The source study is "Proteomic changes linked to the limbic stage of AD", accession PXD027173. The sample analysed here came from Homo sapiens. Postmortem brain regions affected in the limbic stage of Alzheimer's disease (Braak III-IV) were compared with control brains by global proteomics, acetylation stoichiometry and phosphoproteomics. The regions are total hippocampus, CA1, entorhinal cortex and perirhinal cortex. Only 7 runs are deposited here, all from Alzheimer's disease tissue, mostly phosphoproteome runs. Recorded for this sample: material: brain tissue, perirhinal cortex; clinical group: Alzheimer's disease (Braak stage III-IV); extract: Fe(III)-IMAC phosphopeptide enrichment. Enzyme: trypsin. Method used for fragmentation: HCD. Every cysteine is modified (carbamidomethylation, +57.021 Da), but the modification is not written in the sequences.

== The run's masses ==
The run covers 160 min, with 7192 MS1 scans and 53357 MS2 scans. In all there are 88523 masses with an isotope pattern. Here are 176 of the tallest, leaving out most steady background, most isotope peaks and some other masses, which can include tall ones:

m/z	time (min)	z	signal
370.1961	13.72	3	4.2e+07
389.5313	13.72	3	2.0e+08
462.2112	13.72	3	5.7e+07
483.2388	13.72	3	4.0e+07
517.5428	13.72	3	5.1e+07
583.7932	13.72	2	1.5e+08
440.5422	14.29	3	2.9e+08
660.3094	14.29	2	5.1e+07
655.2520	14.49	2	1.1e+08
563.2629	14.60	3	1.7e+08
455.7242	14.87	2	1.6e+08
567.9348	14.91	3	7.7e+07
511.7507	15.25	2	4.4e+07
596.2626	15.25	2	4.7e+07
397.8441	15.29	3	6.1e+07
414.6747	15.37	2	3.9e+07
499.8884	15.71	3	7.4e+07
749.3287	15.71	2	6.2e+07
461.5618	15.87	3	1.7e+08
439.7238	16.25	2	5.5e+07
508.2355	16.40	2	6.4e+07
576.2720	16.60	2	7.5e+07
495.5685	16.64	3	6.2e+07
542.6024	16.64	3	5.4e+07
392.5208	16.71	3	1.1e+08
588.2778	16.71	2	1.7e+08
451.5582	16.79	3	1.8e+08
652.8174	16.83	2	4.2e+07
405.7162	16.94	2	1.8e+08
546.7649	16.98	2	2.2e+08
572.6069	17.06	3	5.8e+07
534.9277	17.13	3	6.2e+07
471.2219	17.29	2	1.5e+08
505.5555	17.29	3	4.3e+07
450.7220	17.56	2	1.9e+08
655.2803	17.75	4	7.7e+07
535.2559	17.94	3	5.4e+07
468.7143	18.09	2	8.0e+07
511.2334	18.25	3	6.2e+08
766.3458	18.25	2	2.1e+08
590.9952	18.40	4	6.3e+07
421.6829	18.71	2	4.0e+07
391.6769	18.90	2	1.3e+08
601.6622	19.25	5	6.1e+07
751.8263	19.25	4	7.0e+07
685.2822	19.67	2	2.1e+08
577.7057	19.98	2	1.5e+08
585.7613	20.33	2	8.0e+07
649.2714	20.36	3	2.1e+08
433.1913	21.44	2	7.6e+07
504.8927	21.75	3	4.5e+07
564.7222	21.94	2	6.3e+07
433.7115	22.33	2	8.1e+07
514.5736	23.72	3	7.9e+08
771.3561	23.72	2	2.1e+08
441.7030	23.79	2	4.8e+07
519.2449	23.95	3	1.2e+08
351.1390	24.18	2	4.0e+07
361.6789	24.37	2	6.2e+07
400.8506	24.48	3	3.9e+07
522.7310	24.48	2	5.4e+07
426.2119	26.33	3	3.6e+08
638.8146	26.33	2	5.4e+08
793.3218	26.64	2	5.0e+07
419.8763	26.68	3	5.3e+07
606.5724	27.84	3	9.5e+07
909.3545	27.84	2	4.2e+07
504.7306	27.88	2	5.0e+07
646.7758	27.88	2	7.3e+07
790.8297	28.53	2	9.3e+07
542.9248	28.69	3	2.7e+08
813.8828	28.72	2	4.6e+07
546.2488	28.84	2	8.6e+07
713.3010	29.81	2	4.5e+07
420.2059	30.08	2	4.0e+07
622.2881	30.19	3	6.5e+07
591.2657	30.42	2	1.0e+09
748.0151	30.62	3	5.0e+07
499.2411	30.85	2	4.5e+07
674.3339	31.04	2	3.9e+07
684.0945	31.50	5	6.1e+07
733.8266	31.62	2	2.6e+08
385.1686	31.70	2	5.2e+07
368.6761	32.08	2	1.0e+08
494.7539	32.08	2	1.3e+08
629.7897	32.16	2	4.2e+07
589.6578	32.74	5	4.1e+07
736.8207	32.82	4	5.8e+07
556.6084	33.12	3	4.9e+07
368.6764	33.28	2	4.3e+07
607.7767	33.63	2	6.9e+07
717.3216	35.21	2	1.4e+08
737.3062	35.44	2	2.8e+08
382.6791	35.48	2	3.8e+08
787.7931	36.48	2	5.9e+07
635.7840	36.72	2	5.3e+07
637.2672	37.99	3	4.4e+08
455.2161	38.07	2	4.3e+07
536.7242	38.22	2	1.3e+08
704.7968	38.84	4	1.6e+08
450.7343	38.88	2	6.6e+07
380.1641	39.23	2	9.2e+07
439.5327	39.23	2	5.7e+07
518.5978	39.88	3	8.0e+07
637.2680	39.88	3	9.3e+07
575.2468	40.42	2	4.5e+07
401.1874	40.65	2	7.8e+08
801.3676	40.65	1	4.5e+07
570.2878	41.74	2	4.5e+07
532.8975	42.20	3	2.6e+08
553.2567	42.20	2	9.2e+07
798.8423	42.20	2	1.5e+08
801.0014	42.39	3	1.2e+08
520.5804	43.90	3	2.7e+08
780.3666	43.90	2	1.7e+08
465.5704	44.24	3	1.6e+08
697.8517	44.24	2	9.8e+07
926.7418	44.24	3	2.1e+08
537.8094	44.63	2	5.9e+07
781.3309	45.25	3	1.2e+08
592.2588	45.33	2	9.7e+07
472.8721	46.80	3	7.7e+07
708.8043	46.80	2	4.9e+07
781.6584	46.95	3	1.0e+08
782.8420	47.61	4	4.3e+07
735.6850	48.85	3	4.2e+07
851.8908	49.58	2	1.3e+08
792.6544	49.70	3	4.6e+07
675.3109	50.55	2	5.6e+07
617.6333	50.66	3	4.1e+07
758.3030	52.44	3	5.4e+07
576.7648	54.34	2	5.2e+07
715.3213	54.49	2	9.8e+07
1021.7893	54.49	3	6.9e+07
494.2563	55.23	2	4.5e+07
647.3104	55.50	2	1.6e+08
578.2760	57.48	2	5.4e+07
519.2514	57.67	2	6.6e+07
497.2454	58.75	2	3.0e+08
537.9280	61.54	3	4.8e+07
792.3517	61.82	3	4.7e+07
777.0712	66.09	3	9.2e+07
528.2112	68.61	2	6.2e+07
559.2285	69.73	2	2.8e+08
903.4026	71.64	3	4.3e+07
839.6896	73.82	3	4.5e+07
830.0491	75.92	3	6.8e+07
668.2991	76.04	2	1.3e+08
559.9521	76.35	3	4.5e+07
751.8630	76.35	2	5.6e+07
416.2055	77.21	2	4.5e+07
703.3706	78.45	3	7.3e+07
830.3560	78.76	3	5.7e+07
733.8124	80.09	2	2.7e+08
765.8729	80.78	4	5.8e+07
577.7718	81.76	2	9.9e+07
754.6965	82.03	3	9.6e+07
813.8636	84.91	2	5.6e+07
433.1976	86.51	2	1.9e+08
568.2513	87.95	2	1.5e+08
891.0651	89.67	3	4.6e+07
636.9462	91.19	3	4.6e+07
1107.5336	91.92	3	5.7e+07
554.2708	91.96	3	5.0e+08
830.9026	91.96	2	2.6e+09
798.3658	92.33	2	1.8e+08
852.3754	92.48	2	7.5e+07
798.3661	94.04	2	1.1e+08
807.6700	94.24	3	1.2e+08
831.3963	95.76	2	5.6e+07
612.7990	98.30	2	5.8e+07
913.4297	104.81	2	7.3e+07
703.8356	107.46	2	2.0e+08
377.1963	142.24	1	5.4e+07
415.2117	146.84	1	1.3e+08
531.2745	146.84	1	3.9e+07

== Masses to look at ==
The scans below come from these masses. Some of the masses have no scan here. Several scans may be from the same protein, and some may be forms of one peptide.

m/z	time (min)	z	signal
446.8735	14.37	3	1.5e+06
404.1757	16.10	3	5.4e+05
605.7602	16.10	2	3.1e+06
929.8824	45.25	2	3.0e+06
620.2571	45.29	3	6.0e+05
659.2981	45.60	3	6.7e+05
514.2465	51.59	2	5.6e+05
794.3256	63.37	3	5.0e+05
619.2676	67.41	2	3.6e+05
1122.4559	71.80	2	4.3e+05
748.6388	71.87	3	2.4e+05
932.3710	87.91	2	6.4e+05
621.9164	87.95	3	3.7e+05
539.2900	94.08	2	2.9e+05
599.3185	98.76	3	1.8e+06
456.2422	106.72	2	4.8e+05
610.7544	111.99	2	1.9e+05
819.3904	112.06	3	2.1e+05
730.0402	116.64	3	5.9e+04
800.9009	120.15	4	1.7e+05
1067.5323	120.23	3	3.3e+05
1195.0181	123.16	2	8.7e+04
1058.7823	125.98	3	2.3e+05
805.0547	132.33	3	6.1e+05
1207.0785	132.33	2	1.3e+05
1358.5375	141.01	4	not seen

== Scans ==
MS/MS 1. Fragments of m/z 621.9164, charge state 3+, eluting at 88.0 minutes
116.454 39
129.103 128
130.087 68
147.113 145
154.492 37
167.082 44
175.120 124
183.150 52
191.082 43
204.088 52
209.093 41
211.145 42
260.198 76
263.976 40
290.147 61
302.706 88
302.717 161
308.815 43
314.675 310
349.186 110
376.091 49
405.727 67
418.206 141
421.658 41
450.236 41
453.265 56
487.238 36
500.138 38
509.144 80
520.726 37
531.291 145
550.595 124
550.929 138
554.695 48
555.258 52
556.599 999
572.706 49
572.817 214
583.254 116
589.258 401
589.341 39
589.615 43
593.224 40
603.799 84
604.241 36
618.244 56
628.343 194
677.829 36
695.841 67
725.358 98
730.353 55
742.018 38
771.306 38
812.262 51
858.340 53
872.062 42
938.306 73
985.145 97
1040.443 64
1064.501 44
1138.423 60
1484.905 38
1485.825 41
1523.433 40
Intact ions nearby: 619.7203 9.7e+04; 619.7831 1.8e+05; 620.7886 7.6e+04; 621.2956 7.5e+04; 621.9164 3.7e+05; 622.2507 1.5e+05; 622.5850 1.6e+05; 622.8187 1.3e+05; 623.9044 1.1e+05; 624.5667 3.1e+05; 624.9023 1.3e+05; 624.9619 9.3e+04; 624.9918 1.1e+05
Identified fragments: 175.12: y1 | 191.08: b2-H2O | 209.09: b2 | 290.15: y2 | 314.68: y5^2+ | 349.19: y6-H3PO4^2+ | 376.09: b3 | 405.73: y7-H3PO4^2+ | 418.21: y3 | 531.29: y4 | 589.26: precursor-H3PO4^3+ | 603.80: y11-H3PO4^2+ | 618.24: b12-H3PO4^2+ | 628.34: y5 | 695.84: y13-H3PO4^2+ | 771.31: b8-H3PO4 | 812.26: b7 | 858.34: b9-H3PO4 | 938.31: b9-H2O | 1138.42: b11-H3PO4
Likeliest peptide: (-17.03)-QPS(+79.97)PSHDGSLS(+79.97)PLQDR 0.98
From: Protein phosphatase 1 regulatory subunit 14A (PPP1R14A, Q96A00)

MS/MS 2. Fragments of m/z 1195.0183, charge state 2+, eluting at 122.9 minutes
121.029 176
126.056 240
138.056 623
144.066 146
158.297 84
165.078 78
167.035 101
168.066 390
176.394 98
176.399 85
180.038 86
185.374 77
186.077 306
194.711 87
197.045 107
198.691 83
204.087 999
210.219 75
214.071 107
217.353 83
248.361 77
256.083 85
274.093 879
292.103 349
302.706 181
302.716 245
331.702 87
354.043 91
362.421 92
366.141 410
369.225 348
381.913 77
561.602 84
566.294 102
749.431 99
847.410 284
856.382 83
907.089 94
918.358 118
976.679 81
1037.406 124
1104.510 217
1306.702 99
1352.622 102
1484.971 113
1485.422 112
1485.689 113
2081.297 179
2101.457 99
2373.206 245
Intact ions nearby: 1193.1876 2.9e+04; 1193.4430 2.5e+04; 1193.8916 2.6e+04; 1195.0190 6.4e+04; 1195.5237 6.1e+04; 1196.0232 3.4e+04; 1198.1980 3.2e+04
Identified fragments: 369.23: y3 | 749.43: y7-H3PO4 | 847.41: y7 | 1037.41: b9 | 1104.51: y10 | 1352.62: y12
Likeliest peptide: TDVSNFDEEFTGEAPTLS(+79.97)PPR 0.55
From: Serine/threonine-protein kinase N1 (PKN1, Q16512), if the peptide is right

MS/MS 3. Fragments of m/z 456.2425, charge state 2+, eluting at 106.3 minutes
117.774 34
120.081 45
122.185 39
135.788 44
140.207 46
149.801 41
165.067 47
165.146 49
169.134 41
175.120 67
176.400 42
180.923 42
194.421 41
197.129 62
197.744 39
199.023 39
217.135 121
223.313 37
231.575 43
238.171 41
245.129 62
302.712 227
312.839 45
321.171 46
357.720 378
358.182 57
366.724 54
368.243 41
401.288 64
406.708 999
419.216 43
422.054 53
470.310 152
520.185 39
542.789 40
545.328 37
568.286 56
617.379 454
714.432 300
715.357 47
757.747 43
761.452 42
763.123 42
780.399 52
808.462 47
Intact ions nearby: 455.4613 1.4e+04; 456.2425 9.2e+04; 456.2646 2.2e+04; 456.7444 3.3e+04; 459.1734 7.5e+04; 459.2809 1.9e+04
Identified fragments: 120.08: immonium F | 169.13: a2 | 175.12: y1 | 197.13: b2 | 217.14: internal-PF-CO | 245.13: internal-PF | 357.72: y6-H3PO4^2+ | 358.18: y5^2+ | 401.29: y3 | 406.71: y6^2+ | 470.31: y4-H3PO4 | 568.29: y4 | 617.38: y5-H3PO4 | 714.43: y6-H3PO4 | 715.36: y5
Likeliest peptide: VPFS(+79.97)LLR 0.99
From: Heat shock protein beta-1 (HSPB1, P04792)

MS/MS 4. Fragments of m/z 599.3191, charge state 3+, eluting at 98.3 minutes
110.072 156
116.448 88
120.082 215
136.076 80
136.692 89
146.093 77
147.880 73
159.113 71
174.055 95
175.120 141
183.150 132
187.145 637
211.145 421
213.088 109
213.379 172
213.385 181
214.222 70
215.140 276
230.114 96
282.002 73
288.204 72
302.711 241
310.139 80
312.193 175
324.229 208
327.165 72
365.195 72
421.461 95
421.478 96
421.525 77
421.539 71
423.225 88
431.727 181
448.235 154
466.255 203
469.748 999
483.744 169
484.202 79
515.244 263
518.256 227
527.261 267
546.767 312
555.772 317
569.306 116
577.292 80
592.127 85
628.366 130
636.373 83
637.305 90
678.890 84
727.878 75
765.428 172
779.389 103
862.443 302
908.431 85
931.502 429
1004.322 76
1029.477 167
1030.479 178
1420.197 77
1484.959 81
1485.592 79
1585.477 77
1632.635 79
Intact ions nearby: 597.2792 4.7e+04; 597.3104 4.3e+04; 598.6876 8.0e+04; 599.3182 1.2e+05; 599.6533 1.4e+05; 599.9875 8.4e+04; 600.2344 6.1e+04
Identified fragments: none
Likeliest peptide: no confident match

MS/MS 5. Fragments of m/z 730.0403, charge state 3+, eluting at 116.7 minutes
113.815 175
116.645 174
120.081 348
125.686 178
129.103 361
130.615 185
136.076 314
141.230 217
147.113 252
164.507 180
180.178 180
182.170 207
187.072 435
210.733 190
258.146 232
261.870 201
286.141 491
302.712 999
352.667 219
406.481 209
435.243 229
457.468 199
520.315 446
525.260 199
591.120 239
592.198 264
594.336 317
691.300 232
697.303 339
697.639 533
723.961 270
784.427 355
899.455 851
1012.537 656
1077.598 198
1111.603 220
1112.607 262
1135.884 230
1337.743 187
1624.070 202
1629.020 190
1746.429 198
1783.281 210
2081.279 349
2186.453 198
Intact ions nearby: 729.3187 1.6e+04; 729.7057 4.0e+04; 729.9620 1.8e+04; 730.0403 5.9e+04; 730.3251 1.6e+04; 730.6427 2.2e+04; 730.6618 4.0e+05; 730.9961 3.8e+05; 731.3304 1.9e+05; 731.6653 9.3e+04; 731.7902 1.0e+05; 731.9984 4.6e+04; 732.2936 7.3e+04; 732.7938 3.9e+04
Identified fragments: 129.10: y1-H2O | 136.08: immonium Y | 147.11: y1 | 187.07: b2 | 258.15: a3 | 286.14: b3 | 520.32: y4 | 784.43: y6 | 899.46: y7 | 1012.54: y8 | 1077.60: b11-H3PO4 | 1111.60: y9 | 1112.61: y9 M+1
Likeliest peptide: GEVLDGKT(+79.97)PVVIDYTPYLK at M+1 0.90
From: RUN domain-containing protein 3A (RUNDC3A, Q59EK9)

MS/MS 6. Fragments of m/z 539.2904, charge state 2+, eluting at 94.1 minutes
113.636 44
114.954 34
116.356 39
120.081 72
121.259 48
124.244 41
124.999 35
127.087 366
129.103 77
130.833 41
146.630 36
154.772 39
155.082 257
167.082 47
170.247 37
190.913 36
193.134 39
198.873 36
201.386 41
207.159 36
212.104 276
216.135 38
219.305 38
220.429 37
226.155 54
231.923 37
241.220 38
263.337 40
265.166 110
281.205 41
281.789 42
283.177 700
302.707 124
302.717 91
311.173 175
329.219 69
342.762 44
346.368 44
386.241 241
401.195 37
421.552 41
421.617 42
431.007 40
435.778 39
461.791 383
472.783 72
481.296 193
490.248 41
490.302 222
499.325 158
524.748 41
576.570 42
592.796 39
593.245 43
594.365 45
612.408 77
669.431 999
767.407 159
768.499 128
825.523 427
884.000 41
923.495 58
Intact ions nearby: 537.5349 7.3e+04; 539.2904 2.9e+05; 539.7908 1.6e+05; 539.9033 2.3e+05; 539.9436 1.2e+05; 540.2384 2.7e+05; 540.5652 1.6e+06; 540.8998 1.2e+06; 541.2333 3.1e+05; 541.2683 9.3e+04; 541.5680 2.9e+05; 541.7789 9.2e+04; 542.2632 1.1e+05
Identified fragments: 127.09: a2 | 129.10: y1-H2O | 155.08: b2 | 212.10: b3 | 216.14: y2-H3PO4 | 283.18: a4 | 311.17: b4 | 329.22: y3-H3PO4 | 386.24: y4-H3PO4 | 461.79: y10-H3PO4^2+ | 490.30: precursor-H3PO4^2+ | 499.33: y5-H3PO4 | 594.37: b7 | 612.41: y6-H3PO4 | 669.43: y7-H3PO4 | 767.41: y7 | 768.50: y8-H3PO4 | 825.52: y9-H3PO4 | 923.50: y9
Likeliest peptide: GPGVGLLGIS(+79.97)K 0.99
From: Acyl-coenzyme A thioesterase 1 (ACOT1, Q86TX2) (or a close relative)

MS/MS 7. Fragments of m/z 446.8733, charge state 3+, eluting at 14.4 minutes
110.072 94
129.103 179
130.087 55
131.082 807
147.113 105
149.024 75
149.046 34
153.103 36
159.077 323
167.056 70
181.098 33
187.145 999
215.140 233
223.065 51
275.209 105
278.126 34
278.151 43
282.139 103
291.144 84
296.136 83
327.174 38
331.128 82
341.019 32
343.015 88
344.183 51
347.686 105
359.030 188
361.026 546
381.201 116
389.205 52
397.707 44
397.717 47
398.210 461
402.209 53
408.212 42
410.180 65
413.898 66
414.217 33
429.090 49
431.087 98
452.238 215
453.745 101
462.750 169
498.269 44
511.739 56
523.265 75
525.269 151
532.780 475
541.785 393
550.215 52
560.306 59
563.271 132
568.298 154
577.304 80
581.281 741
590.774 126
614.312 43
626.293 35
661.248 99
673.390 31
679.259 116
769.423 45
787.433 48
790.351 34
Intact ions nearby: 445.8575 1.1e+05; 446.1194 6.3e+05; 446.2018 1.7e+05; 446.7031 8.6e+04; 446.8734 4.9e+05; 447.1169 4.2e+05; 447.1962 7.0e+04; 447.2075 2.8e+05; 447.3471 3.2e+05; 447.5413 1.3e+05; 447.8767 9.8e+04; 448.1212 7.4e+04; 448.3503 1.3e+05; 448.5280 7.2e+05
Identified fragments: 110.07: immonium H | 129.10: y1-H2O | 130.09: y1-NH3 | 131.08: a2 | 147.11: y1 | 159.08: b2 | 275.21: y2 | 278.13: internal-SAH-H2O | 296.14: internal-SAH | 410.18: internal-SAHN | 414.22: precursor-H3PO4^3+ | 462.75: y8-H3PO4^2+ | 498.27: y9-H3PO4^2+ | 511.74: y8^2+ | 541.79: y10-H3PO4^2+ | 560.31: y5-H3PO4 | 577.30: y11-H3PO4^2+ | 590.77: y10^2+ | 626.29: y11^2+ | 673.39: y6-H3PO4 | 787.43: y7-H3PO4
Likeliest peptide: SASAHNLS(+79.97)SEKK 0.55; alternatively SASAHNLSS(+79.97)EKK 0.45
From: Metabotropic glycine receptor (GPR158, Q5T848)

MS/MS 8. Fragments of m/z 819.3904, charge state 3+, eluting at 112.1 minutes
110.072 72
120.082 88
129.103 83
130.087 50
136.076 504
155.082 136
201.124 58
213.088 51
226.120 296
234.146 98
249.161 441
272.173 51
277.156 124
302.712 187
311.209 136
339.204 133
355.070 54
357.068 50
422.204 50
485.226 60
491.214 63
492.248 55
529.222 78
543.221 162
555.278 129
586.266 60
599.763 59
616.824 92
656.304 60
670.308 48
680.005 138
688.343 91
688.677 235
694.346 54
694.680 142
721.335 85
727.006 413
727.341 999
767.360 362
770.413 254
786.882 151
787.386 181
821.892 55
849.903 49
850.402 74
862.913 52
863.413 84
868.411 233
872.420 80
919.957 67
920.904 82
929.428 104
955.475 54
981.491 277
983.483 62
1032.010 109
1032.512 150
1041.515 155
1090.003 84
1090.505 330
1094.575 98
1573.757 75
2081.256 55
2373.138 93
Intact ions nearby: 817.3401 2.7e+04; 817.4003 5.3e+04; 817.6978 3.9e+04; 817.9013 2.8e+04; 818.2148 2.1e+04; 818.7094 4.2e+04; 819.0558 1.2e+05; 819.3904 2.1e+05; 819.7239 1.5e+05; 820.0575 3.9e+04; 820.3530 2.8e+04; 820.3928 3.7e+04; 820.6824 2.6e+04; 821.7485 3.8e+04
Identified fragments: none
Likeliest peptide: none found

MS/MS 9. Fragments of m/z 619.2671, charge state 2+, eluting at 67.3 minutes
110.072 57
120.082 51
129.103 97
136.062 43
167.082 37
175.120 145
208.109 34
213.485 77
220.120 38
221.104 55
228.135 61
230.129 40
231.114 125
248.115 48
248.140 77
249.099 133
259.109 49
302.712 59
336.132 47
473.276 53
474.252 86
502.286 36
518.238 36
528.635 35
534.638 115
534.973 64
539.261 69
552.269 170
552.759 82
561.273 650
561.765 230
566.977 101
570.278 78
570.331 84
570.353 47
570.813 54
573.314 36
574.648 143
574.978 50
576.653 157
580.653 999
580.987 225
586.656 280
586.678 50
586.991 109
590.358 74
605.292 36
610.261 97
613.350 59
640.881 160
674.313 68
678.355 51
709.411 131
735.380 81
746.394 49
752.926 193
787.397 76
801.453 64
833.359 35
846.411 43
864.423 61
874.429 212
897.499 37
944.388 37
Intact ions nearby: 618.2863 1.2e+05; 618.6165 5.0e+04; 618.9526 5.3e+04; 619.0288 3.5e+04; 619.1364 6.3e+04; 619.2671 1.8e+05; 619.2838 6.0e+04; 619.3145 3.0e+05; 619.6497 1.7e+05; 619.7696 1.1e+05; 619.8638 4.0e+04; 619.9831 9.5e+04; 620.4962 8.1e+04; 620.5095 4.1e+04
Identified fragments: 120.08: immonium F | 175.12: y1 | 248.14: a2 | 259.11: b2-NH3 | 570.28: precursor-H3PO4^2+ | 610.26: precursor-H2O^2+ | 678.36: y6-H3PO4 | 735.38: y7-H3PO4 | 833.36: y7 | 864.42: y8-H3PO4 | 944.39: y8-H2O
Likeliest peptide: QFEGS(+79.97)TSFVR 0.60; alternatively QFEGSTS(+79.97)FVR 0.15; alternatively QFEGST(+79.97)SFVR 0.10
From: Syntaxin-binding protein 6 (STXBP6, Q8NFX7)

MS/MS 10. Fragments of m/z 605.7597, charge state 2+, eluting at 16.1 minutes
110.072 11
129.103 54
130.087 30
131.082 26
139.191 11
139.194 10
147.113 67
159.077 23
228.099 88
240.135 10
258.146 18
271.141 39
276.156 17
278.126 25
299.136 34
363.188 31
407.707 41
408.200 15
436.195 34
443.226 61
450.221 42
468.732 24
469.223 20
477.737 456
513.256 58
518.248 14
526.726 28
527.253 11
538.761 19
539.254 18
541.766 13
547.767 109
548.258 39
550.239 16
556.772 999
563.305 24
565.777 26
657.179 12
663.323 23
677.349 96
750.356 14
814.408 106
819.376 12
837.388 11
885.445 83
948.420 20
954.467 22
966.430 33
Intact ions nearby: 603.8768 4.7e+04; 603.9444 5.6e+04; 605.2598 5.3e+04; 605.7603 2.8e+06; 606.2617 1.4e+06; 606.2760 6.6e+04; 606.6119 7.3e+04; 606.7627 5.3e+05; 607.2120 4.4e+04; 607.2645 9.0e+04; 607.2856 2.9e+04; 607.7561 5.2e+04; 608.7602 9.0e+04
Identified fragments: 110.07: immonium H | 129.10: y1-H2O | 130.09: y1-NH3 | 131.08: a2 | 147.11: y1 | 159.08: b2 | 228.10: b3-H3PO4 | 258.15: y2-H2O | 276.16: y2 | 299.14: b4-H3PO4 | 363.19: y3 | 407.71: y7^2+ | 436.20: b5-H3PO4 | 443.23: y8^2+ | 450.22: y4 | 477.74: y9-H3PO4^2+ | 513.26: y10-H3PO4^2+ | 526.73: y9^2+ | 550.24: b6-H3PO4 | 556.77: precursor-H3PO4^2+ | 563.31: y5 | 663.32: b7-H3PO4 | 677.35: y6 | 750.36: b8-H3PO4 | 814.41: y7 | 837.39: b9-H3PO4 | 885.45: y8 | 954.47: y9-H3PO4 | 966.43: b10-H3PO4
Likeliest peptide: SAS(+79.97)AHNLSSEK 0.99
From: Metabotropic glycine receptor (GPR158, Q5T848)

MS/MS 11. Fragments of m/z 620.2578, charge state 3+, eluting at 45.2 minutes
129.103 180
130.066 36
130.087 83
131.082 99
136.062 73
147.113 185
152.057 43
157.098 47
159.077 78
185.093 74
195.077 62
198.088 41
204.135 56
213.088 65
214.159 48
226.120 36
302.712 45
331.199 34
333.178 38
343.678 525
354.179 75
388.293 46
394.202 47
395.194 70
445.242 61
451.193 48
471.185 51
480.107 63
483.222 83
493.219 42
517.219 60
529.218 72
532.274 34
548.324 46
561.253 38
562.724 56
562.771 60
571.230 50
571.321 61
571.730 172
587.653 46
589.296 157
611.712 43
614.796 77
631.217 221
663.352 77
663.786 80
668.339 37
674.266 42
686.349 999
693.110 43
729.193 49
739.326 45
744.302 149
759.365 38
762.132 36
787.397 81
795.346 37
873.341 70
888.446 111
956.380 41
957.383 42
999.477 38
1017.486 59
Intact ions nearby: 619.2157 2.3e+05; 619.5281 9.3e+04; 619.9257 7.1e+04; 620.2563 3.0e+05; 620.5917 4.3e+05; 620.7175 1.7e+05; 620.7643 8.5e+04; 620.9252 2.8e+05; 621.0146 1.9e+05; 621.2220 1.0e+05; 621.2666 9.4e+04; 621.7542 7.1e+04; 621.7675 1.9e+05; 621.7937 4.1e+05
Identified fragments: 129.10: y1-H2O | 130.09: y1-NH3 | 131.08: a2 | 147.11: y1 | 159.08: b2 | 204.14: y2 | 226.12: internal-PGA | 333.18: y3 | 343.68: y7^2+ | 354.18: internal-PGAQ | 394.20: y8^2+ | 471.19: b5-H3PO4 | 483.22: internal-PGAQE | 532.27: y5 | 589.30: y6 | 631.22: b6-H3PO4 | 668.34: y7-H2O | 686.35: y7 | 729.19: b6 | 744.30: b7-H3PO4 | 787.40: y8 | 873.34: b8-H3PO4 | 888.45: y9 | 999.48: y10-H2O | 1017.49: y10
Likeliest peptide: SAS(+79.97)QDCIETTPGAQEGK 0.85; alternatively S(+79.97)ASQDCIETTPGAQEGK 0.15
From: Amyloid-beta A4 precursor protein-binding family A member 2 (APBA2, Q99767)

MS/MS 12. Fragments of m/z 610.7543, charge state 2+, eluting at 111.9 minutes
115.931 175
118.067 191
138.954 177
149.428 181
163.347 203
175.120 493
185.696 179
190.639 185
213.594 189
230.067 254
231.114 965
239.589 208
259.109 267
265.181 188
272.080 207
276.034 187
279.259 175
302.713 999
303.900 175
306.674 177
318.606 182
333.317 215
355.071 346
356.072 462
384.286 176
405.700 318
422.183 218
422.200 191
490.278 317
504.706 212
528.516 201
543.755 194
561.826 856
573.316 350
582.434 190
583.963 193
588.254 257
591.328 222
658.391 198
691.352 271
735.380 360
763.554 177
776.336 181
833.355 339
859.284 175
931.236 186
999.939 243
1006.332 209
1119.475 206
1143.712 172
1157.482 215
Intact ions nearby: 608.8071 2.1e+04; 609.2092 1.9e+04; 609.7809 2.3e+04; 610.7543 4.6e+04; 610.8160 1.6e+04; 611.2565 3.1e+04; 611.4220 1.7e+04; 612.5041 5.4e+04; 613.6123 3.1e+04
Identified fragments: 175.12: y1 | 231.11: a2 | 259.11: b2 | 490.28: y4-H3PO4 | 588.25: y4 | 591.33: y5-H3PO4 | 735.38: y7-H3PO4 | 776.34: y6 | 833.36: y7
Likeliest peptide: (-17.03)-QFEGSTS(+79.97)FVR 0.99
From: Syntaxin-binding protein 6 (STXBP6, Q8NFX7)

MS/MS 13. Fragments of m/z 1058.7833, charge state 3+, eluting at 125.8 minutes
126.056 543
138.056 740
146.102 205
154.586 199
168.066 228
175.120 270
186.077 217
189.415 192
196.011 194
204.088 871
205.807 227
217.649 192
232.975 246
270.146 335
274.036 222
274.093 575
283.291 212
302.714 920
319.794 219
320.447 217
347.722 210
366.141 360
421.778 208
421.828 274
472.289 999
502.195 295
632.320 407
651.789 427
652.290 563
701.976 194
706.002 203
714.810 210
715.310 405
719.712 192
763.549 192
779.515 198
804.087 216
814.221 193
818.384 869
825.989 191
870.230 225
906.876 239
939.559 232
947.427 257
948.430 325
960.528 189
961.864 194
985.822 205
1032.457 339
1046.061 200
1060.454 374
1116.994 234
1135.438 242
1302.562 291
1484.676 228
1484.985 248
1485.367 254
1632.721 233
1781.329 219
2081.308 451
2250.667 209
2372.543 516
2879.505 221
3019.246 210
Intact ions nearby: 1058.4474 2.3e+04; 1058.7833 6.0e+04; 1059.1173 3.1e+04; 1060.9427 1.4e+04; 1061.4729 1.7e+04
Identified fragments: 175.12: y1 | 270.15: b3-H2O | 472.29: y4 | 632.32: y5 | 651.79: y11^2+ | 652.29: y11^2+ M+1 | 818.38: y7 | 906.88: y15^2+ | 947.43: y8 | 948.43: y8 M+1 | 1302.56: y11
Likeliest peptide: ISSESFSSLGSDYLETS(+79.97)PEEEGECPLSR at M+2 0.25; alternatively ISS(+79.97)ESFSSLGSDYLETSPEEEGECPLSR at M+2 0.15; alternatively IS(+79.97)SESFSSLGSDYLETSPEEEGECPLSR at M+2 0.10; alternatively ISSES(+79.97)FSSLGSDYLETSPEEEGECPLSR at M+2 0.10
From: Guanylate cyclase soluble subunit alpha-2 (GUCY1A2, P33402), if the peptide is right

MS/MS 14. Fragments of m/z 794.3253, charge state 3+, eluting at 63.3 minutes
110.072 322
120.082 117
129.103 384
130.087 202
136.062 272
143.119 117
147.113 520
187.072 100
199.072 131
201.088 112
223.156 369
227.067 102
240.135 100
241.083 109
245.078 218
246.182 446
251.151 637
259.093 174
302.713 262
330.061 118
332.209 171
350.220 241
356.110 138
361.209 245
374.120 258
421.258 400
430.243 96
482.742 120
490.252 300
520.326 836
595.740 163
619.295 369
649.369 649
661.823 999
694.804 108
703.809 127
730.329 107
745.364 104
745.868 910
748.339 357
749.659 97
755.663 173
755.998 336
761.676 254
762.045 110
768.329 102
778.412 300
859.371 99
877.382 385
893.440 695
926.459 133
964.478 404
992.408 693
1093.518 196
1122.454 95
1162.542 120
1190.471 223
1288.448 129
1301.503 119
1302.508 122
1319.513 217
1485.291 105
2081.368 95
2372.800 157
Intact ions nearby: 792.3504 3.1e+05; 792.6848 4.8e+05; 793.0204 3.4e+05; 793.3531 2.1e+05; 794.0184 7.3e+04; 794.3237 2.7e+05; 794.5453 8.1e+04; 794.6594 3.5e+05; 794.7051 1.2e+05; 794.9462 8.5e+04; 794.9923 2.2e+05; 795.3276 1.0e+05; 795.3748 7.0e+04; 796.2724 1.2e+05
Identified fragments: 110.07: immonium H | 129.10: y1-H2O | 130.09: y1-NH3 | 147.11: y1 | 187.07: internal-DA | 201.09: internal-AE | 223.16: a2 | 227.07: internal-ED-H2O | 241.08: internal-EE-H2O | 245.08: internal-ED | 246.18: y2 | 251.15: b2 | 259.09: internal-EE | 332.21: b3-H2O | 350.22: b3 | 356.11: internal-EED-H2O | 361.21: y3 | 374.12: internal-EED | 421.26: b4 | 482.74: b9^2+ | 490.25: y4 | 520.33: b5 | 595.74: y10-H3PO4^2+ | 619.30: y5 | 649.37: b6 | 703.81: b13-H3PO4^2+ | 730.33: y6-H2O | 748.34: y6 | 768.33: b14-H3PO4^2+ | 778.41: b7 | 859.37: y7-H2O | 877.38: y7 | 893.44: b8 | 964.48: b9 | 992.41: y8 | 1093.52: b10 | 1122.45: y19^2+ | 1162.54: b11-H3PO4 | 1190.47: y10-H3PO4 | 1288.45: y10 | 1319.51: y11-H3PO4
Likeliest peptide: HLVAVEEDAES(+79.97)EDEEEEDVK 0.99
From: Nucleophosmin (NPM1, P06748)

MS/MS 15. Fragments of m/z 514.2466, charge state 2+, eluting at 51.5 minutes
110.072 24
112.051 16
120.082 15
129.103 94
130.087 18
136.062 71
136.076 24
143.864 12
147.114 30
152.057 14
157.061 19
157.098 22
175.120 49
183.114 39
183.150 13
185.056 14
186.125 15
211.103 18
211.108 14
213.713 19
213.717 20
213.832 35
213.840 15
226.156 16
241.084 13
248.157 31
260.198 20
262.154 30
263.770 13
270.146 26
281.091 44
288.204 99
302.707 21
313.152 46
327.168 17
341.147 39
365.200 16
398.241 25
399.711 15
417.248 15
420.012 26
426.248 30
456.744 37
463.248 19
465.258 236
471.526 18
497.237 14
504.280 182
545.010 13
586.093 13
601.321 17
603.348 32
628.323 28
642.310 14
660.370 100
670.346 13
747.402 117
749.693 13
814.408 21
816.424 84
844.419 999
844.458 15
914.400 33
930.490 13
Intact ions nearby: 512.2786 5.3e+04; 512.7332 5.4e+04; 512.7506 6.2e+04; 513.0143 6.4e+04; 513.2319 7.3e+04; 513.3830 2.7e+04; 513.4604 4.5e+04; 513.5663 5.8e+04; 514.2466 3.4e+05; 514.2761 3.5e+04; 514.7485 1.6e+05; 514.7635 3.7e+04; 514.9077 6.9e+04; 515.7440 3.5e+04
Identified fragments: 175.12: y1 | 183.11: b2-H3PO4 | 270.15: b3-H3PO4 | 281.09: b2 | 288.20: y2 | 327.17: b4-H3PO4 | 365.20: y7-H2O^2+ | 417.25: y3 | 465.26: precursor-H3PO4^2+ | 504.28: y4 | 603.35: y5 | 642.31: b7-H3PO4 | 660.37: y6 | 747.40: y7 | 816.42: y8-H3PO4 | 914.40: y8
Likeliest peptide: LS(+79.97)SGVSEIR 0.99
From: Heat shock protein beta-1 (HSPB1, P04792)

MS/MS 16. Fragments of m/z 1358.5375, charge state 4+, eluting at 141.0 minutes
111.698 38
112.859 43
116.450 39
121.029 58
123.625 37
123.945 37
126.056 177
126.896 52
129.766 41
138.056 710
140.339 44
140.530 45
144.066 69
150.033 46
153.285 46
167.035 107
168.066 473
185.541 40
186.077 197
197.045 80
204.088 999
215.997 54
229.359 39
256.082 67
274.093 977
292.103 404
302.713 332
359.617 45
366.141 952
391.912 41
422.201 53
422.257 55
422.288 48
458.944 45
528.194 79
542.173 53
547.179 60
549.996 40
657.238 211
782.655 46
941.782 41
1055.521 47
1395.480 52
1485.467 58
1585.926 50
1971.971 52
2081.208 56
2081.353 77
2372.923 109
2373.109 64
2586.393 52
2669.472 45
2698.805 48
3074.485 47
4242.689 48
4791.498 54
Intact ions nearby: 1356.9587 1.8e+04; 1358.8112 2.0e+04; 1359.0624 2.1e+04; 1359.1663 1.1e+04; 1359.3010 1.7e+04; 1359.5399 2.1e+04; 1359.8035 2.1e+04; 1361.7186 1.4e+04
Identified fragments: none
Likeliest peptide: unknown

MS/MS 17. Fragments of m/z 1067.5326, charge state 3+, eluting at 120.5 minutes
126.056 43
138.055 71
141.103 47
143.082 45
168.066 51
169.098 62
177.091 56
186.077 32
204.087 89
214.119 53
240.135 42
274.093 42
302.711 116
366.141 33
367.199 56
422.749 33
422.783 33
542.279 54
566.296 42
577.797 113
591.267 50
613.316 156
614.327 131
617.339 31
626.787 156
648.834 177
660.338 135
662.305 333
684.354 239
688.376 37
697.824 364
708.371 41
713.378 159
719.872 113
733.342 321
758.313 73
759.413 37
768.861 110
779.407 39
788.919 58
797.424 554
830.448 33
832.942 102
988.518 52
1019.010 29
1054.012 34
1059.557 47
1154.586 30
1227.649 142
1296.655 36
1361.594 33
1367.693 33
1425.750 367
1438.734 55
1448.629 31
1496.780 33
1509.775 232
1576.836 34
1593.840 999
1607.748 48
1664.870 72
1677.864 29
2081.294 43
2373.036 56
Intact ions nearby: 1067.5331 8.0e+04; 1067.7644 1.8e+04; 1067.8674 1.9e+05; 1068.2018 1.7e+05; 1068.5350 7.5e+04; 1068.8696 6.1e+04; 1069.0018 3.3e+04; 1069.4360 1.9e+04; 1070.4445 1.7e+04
Identified fragments: 141.10: internal-PA-CO | 143.08: internal-AA | 169.10: internal-PA | 214.12: internal-AAA | 240.14: internal-PAA | 367.20: internal-PAPT | 614.33: y15^2+ | 617.34: y7 | 660.34: b7-H3PO4 | 688.38: y8 | 713.38: y17^2+ | 758.31: b7 | 759.41: y9 | 797.42: y19^2+ | 830.45: y10 | 832.94: y20^2+ | 988.52: y12 | 1059.56: y13 | 1154.59: b13-H3PO4 | 1227.65: y15 | 1296.66: b15-H3PO4 | 1367.69: b16-H3PO4 | 1425.75: y17 | 1438.73: b17-H3PO4 | 1496.78: y18 | 1509.78: b18-H3PO4 | 1593.84: y19 | 1607.75: b18 | 1664.87: y20 | 1677.86: b20-H3PO4
Likeliest peptide: S(+79.97)PPGPLEPSPAAAAAAAAPAPTPAASAAAAAATAGAR 0.90
From: Guanylate cyclase soluble subunit alpha-2 (GUCY1A2, P33402)

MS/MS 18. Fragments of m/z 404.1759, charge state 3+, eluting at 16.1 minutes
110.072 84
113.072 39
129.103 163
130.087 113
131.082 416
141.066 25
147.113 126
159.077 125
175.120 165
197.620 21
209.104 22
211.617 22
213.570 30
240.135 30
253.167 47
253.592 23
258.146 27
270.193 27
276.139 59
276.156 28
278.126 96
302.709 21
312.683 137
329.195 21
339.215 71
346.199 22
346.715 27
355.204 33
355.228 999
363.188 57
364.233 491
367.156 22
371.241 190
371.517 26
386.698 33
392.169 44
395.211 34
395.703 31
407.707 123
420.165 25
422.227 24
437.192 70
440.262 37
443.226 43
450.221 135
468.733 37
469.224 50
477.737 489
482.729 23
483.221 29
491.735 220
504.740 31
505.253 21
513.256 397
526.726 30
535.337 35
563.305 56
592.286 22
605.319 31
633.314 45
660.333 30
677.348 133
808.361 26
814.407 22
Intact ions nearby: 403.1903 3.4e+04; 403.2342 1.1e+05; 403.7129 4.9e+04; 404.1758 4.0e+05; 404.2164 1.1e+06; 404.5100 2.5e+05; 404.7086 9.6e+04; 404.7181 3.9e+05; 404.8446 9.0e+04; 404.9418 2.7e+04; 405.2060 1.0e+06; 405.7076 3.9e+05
Same neutral mass as scan 10, in a different charge state and at about the same time. Recurring here: scan 10's y3, y4, y5, y6, y7, y7^2+, y8^2+ and y9^2+.
Identified fragments: 110.07: immonium H | 129.10: y1-H2O | 130.09: y1-NH3 | 131.08: a2 | 141.07: b2-H2O | 147.11: y1 | 159.08: b2 | 209.10: internal-AH | 258.15: y2-H2O | 276.16: y2 | 363.19: y3 | 371.52: precursor-H3PO4^3+ | 407.71: y7^2+ | 443.23: y8^2+ | 450.22: y4 | 477.74: y9-H3PO4^2+ | 513.26: y10-H3PO4^2+ | 526.73: y9^2+ | 563.31: y5 | 677.35: y6 | 814.41: y7
Likeliest peptide: SAS(+79.97)AHNLSSEK 0.99
From: Metabotropic glycine receptor (GPR158, Q5T848)

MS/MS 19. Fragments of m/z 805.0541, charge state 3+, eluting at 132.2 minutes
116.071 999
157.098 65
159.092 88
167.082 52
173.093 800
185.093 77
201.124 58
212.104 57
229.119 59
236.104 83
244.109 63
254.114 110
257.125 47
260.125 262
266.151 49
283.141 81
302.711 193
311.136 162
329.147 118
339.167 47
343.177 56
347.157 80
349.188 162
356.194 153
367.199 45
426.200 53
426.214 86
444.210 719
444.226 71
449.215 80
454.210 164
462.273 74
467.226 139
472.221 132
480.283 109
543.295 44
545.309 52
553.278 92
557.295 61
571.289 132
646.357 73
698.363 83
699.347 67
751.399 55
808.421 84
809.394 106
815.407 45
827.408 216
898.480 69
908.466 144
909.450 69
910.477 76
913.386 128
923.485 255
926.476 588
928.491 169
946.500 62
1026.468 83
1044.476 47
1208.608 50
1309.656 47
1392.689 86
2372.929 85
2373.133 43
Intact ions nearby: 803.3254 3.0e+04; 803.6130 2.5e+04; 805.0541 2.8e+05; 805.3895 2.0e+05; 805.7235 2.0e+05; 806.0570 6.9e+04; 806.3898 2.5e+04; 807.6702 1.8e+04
Identified fragments: 116.07: y1 | 157.10: internal-VG | 159.09: immonium W | 167.08: internal-PS-H2O | 173.09: y2 | 185.09: internal-PS | 201.12: a2 | 212.10: internal-PN | 229.12: b2 | 244.11: internal-GW | 257.13: internal-QQ | 260.13: y3 | 266.15: internal-PPA | 283.14: internal-PNA | 329.15: y4-H2O | 343.18: internal-VGW | 347.16: y4 | 356.19: internal-VQQ | 367.20: internal-PPAT | 426.20: y5-H2O | 444.21: y5 | 444.23: a4 | 454.21: b4-H2O | 472.22: b4 | 480.28: internal-PPATL | 543.30: a5 | 553.28: b5-H2O | 557.30: y6 | 571.29: b5 | 699.35: b6 | 808.42: y9-H2O | 809.39: b7-H2O | 827.41: b7 | 898.48: a8 | 908.47: b8-H2O | 909.45: b8-NH3 | 923.49: y10 | 926.48: b8 | 1208.61: b11 | 1309.66: b12 | 1392.69: b13-H3PO4
Likeliest peptide: EVGWVQQVPNATT(+79.97)PPATLPSSGP 0.95
From: Cytoglobin (CYGB, Q8WWM9)

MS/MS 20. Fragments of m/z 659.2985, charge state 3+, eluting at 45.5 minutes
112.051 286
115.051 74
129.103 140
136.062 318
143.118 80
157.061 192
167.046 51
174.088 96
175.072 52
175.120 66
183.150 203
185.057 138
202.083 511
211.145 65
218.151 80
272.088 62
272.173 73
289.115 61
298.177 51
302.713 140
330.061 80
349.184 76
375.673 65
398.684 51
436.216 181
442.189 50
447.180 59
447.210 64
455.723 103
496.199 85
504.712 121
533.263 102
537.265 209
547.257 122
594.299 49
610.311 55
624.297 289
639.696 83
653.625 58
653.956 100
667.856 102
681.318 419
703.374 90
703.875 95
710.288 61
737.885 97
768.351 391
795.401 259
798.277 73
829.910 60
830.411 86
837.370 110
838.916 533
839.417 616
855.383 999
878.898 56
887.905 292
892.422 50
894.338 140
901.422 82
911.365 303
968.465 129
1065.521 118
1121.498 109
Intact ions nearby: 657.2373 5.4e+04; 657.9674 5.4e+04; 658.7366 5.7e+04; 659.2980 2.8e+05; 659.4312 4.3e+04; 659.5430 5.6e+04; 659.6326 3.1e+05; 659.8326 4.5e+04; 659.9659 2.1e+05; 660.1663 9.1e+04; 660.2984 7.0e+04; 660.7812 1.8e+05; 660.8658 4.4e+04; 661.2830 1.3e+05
Identified fragments: 157.06: internal-SS-H2O | 174.09: a2 | 175.07: internal-SS | 175.12: y1 | 183.15: internal-LP-CO | 185.06: b2-NH3 | 202.08: b2 | 211.15: internal-LP | 272.09: b3-NH3 | 289.12: b3 | 298.18: internal-PIS | 349.18: y3 | 375.67: y8-H2O^2+ | 436.22: y4 | 447.18: b8-H2O^2+ | 455.72: b9-H3PO4^2+ | 496.20: b9-NH3^2+ | 504.71: b9^2+ | 533.26: y11^2+ | 537.27: y5 | 624.30: y6 | 653.63: precursor-NH3^3+ | 653.96: precursor-NH3^3+ M+1 | 667.86: y13^2+ | 681.32: y7 | 703.37: y14^2+ | 703.88: y14^2+ M+1 | 737.89: y15-H3PO4^2+ | 768.35: y8 | 795.40: y16-H3PO4^2+ | 798.28: b7 | 837.37: y9-H2O | 838.92: y17-H3PO4^2+ | 839.42: y17-H3PO4^2+ M+1 | 855.38: y9 | 878.90: y17-H2O^2+ | 887.91: y17^2+ | 894.34: b8-NH3 | 911.37: b8 | 968.47: y10 | 1065.52: y11 | 1121.50: b10
Likeliest peptide: SNSDS(+79.97)ARLPISSGSTSSSR 0.99
From: Adhesion G-protein coupled receptor G1 (ADGRG1, Q9Y653)

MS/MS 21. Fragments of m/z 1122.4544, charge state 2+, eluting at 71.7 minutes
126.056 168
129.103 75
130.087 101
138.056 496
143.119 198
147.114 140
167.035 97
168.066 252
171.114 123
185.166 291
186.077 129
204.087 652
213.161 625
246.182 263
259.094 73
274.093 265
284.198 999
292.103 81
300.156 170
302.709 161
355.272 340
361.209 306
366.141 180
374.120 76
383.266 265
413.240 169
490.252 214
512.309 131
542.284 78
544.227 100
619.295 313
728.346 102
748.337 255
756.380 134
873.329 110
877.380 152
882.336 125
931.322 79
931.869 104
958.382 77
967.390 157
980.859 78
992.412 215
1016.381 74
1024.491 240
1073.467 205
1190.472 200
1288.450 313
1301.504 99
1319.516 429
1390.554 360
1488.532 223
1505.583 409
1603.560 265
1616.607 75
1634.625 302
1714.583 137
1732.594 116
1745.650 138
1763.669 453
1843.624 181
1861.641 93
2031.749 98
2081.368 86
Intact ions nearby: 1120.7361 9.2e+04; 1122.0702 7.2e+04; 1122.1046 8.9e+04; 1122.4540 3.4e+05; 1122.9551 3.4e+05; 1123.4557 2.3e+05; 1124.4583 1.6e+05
Compared with scan 14, the neutral mass is about 137.06 Da lighter. The peaks in common include scan 14's y2, y3, y4, y5, y6, y7, y8 and y10. Moved by the same mass: scan 14's b3 to 213.16 (b2 here), b4 to 284.20 (b3 here), b5 to 383.27 (b4 here), b6 to 512.31 (b5 here), b8 to 756.38 (b7 here).
Identified fragments: 129.10: y1-H2O | 130.09: y1-NH3 | 143.12: internal-VA-CO | 147.11: y1 | 171.11: internal-VA | 185.17: a2 | 213.16: b2 | 246.18: y2 | 259.09: internal-EE | 284.20: b3 | 300.16: internal-AVE | 355.27: a4 | 361.21: y3 | 374.12: internal-EED | 383.27: b4 | 490.25: y4 | 512.31: b5 | 619.30: y5 | 748.34: y6 | 756.38: b7 | 877.38: y7 | 882.34: y15-H3PO4^2+ | 931.32: y15^2+ | 931.87: y16-H3PO4^2+ | 967.39: y17-H3PO4^2+ | 980.86: y16^2+ | 992.41: y8 | 1016.38: y17^2+ | 1073.47: precursor-H3PO4^2+ | 1190.47: y10-H3PO4 | 1288.45: y10 | 1319.52: y11-H3PO4 | 1390.55: y12-H3PO4 | 1488.53: y12 | 1505.58: y13-H3PO4 | 1603.56: y13 | 1634.63: y14-H3PO4 | 1714.58: y14-H2O | 1732.59: y14 | 1763.67: y15-H3PO4 | 1843.62: y15-H2O | 1861.64: y15 | 2031.75: y17
Likeliest peptide: LVAVEEDAES(+79.97)EDEEEEDVK 0.99
From: Nucleophosmin (NPM1, P06748)

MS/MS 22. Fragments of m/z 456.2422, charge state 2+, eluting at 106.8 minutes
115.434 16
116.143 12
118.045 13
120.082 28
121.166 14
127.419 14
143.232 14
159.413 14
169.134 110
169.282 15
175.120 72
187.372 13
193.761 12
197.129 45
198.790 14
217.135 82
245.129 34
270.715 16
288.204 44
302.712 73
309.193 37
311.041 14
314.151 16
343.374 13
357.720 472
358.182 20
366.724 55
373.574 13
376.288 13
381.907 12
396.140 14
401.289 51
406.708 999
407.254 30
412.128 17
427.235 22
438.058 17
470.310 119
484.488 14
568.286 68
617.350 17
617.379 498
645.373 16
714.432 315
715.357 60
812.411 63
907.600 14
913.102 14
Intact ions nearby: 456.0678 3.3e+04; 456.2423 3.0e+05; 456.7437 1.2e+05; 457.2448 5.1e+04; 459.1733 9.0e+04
Same precursor as scan 3. Recurring here: that scan's b2, y1, y3, y4, y5, y5^2+ and y6^2+.
Identified fragments: 120.08: immonium F | 169.13: a2 | 175.12: y1 | 197.13: b2 | 217.14: internal-PF-CO | 245.13: internal-PF | 288.20: y2 | 309.19: y5-H3PO4^2+ | 357.72: y6-H3PO4^2+ | 358.18: y5^2+ | 401.29: y3 | 406.71: y6^2+ | 407.25: precursor-H3PO4^2+ | 412.13: internal-PFS(+79.97) | 470.31: y4-H3PO4 | 568.29: y4 | 617.38: y5-H3PO4 | 714.43: y6-H3PO4 | 715.36: y5 | 812.41: y6
Likeliest peptide: VPFS(+79.97)LLR 0.99
From: Heat shock protein beta-1 (HSPB1, P04792)

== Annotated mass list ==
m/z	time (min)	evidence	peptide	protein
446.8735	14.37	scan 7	SASAHNLS(+79.97)SEKK (site uncertain)	GPR158
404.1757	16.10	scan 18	SAS(+79.97)AHNLSSEK	GPR158
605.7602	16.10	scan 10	SAS(+79.97)AHNLSSEK	GPR158
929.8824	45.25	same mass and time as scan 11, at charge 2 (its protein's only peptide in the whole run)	SAS(+79.97)QDCIETTPGAQEGK (site uncertain)	APBA2 (rests on one peptide)
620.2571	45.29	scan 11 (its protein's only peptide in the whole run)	SAS(+79.97)QDCIETTPGAQEGK (site uncertain)	APBA2 (rests on one peptide)
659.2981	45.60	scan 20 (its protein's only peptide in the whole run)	SNSDS(+79.97)ARLPISSGSTSSSR	ADGRG1 (rests on one peptide)
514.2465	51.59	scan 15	LS(+79.97)SGVSEIR	HSPB1
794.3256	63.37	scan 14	HLVAVEEDAES(+79.97)EDEEEEDVK	NPM1
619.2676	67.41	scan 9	QFEGS(+79.97)TSFVR (site uncertain)	STXBP6
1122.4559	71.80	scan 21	LVAVEEDAES(+79.97)EDEEEEDVK	NPM1
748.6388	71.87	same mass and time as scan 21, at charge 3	LVAVEEDAES(+79.97)EDEEEEDVK	NPM1
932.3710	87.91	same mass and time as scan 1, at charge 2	(-17.03)-QPS(+79.97)PSHDGSLS(+79.97)PLQDR	PPP1R14A
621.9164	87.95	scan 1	(-17.03)-QPS(+79.97)PSHDGSLS(+79.97)PLQDR	PPP1R14A
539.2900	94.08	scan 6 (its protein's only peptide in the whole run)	GPGVGLLGIS(+79.97)K	ACOT1 (or a close relative) (rests on one peptide)
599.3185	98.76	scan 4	not assigned	-
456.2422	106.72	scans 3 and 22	VPFS(+79.97)LLR	HSPB1
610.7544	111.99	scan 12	(-17.03)-QFEGSTS(+79.97)FVR	STXBP6
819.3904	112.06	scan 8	not assigned	-
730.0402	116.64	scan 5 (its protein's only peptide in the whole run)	GEVLDGKT(+79.97)PVVIDYTPYLK at M+1	RUNDC3A (rests on one peptide)
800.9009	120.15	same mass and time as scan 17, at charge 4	S(+79.97)PPGPLEPSPAAAAAAAAPAPTPAASAAAAAATAGAR	GUCY1A2
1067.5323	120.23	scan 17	S(+79.97)PPGPLEPSPAAAAAAAAPAPTPAASAAAAAATAGAR	GUCY1A2
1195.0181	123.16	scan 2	TDVSNFDEEFTGEAPTLS(+79.97)PPR (uncertain)	PKN1, if the peptide is right
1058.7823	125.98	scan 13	ISSESFSSLGSDYLETS(+79.97)PEEEGECPLSR at M+2 (only a guess)	GUCY1A2, if the peptide is right
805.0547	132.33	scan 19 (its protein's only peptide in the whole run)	EVGWVQQVPNATT(+79.97)PPATLPSSGP	CYGB (rests on one peptide)
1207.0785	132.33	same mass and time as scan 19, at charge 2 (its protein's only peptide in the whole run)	EVGWVQQVPNATT(+79.97)PPATLPSSGP	CYGB (rests on one peptide)
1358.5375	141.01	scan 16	not assigned	-

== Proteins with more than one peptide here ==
- Scans 3, 15 and 22: 2 peptides of Heat shock protein beta-1 (HSPB1, P04792). These scans cover residues 6-12 and 81-89 of its 205 residues.
- Scans 7, 10 and 18: 2 peptides of Metabotropic glycine receptor (GPR158, Q5T848). These scans cover residues 879-890 of its 1215 residues.
- Scans 14 and 21: 2 peptides of Nucleophosmin (NPM1, P06748). These scans cover residues 115-134 of its 294 residues.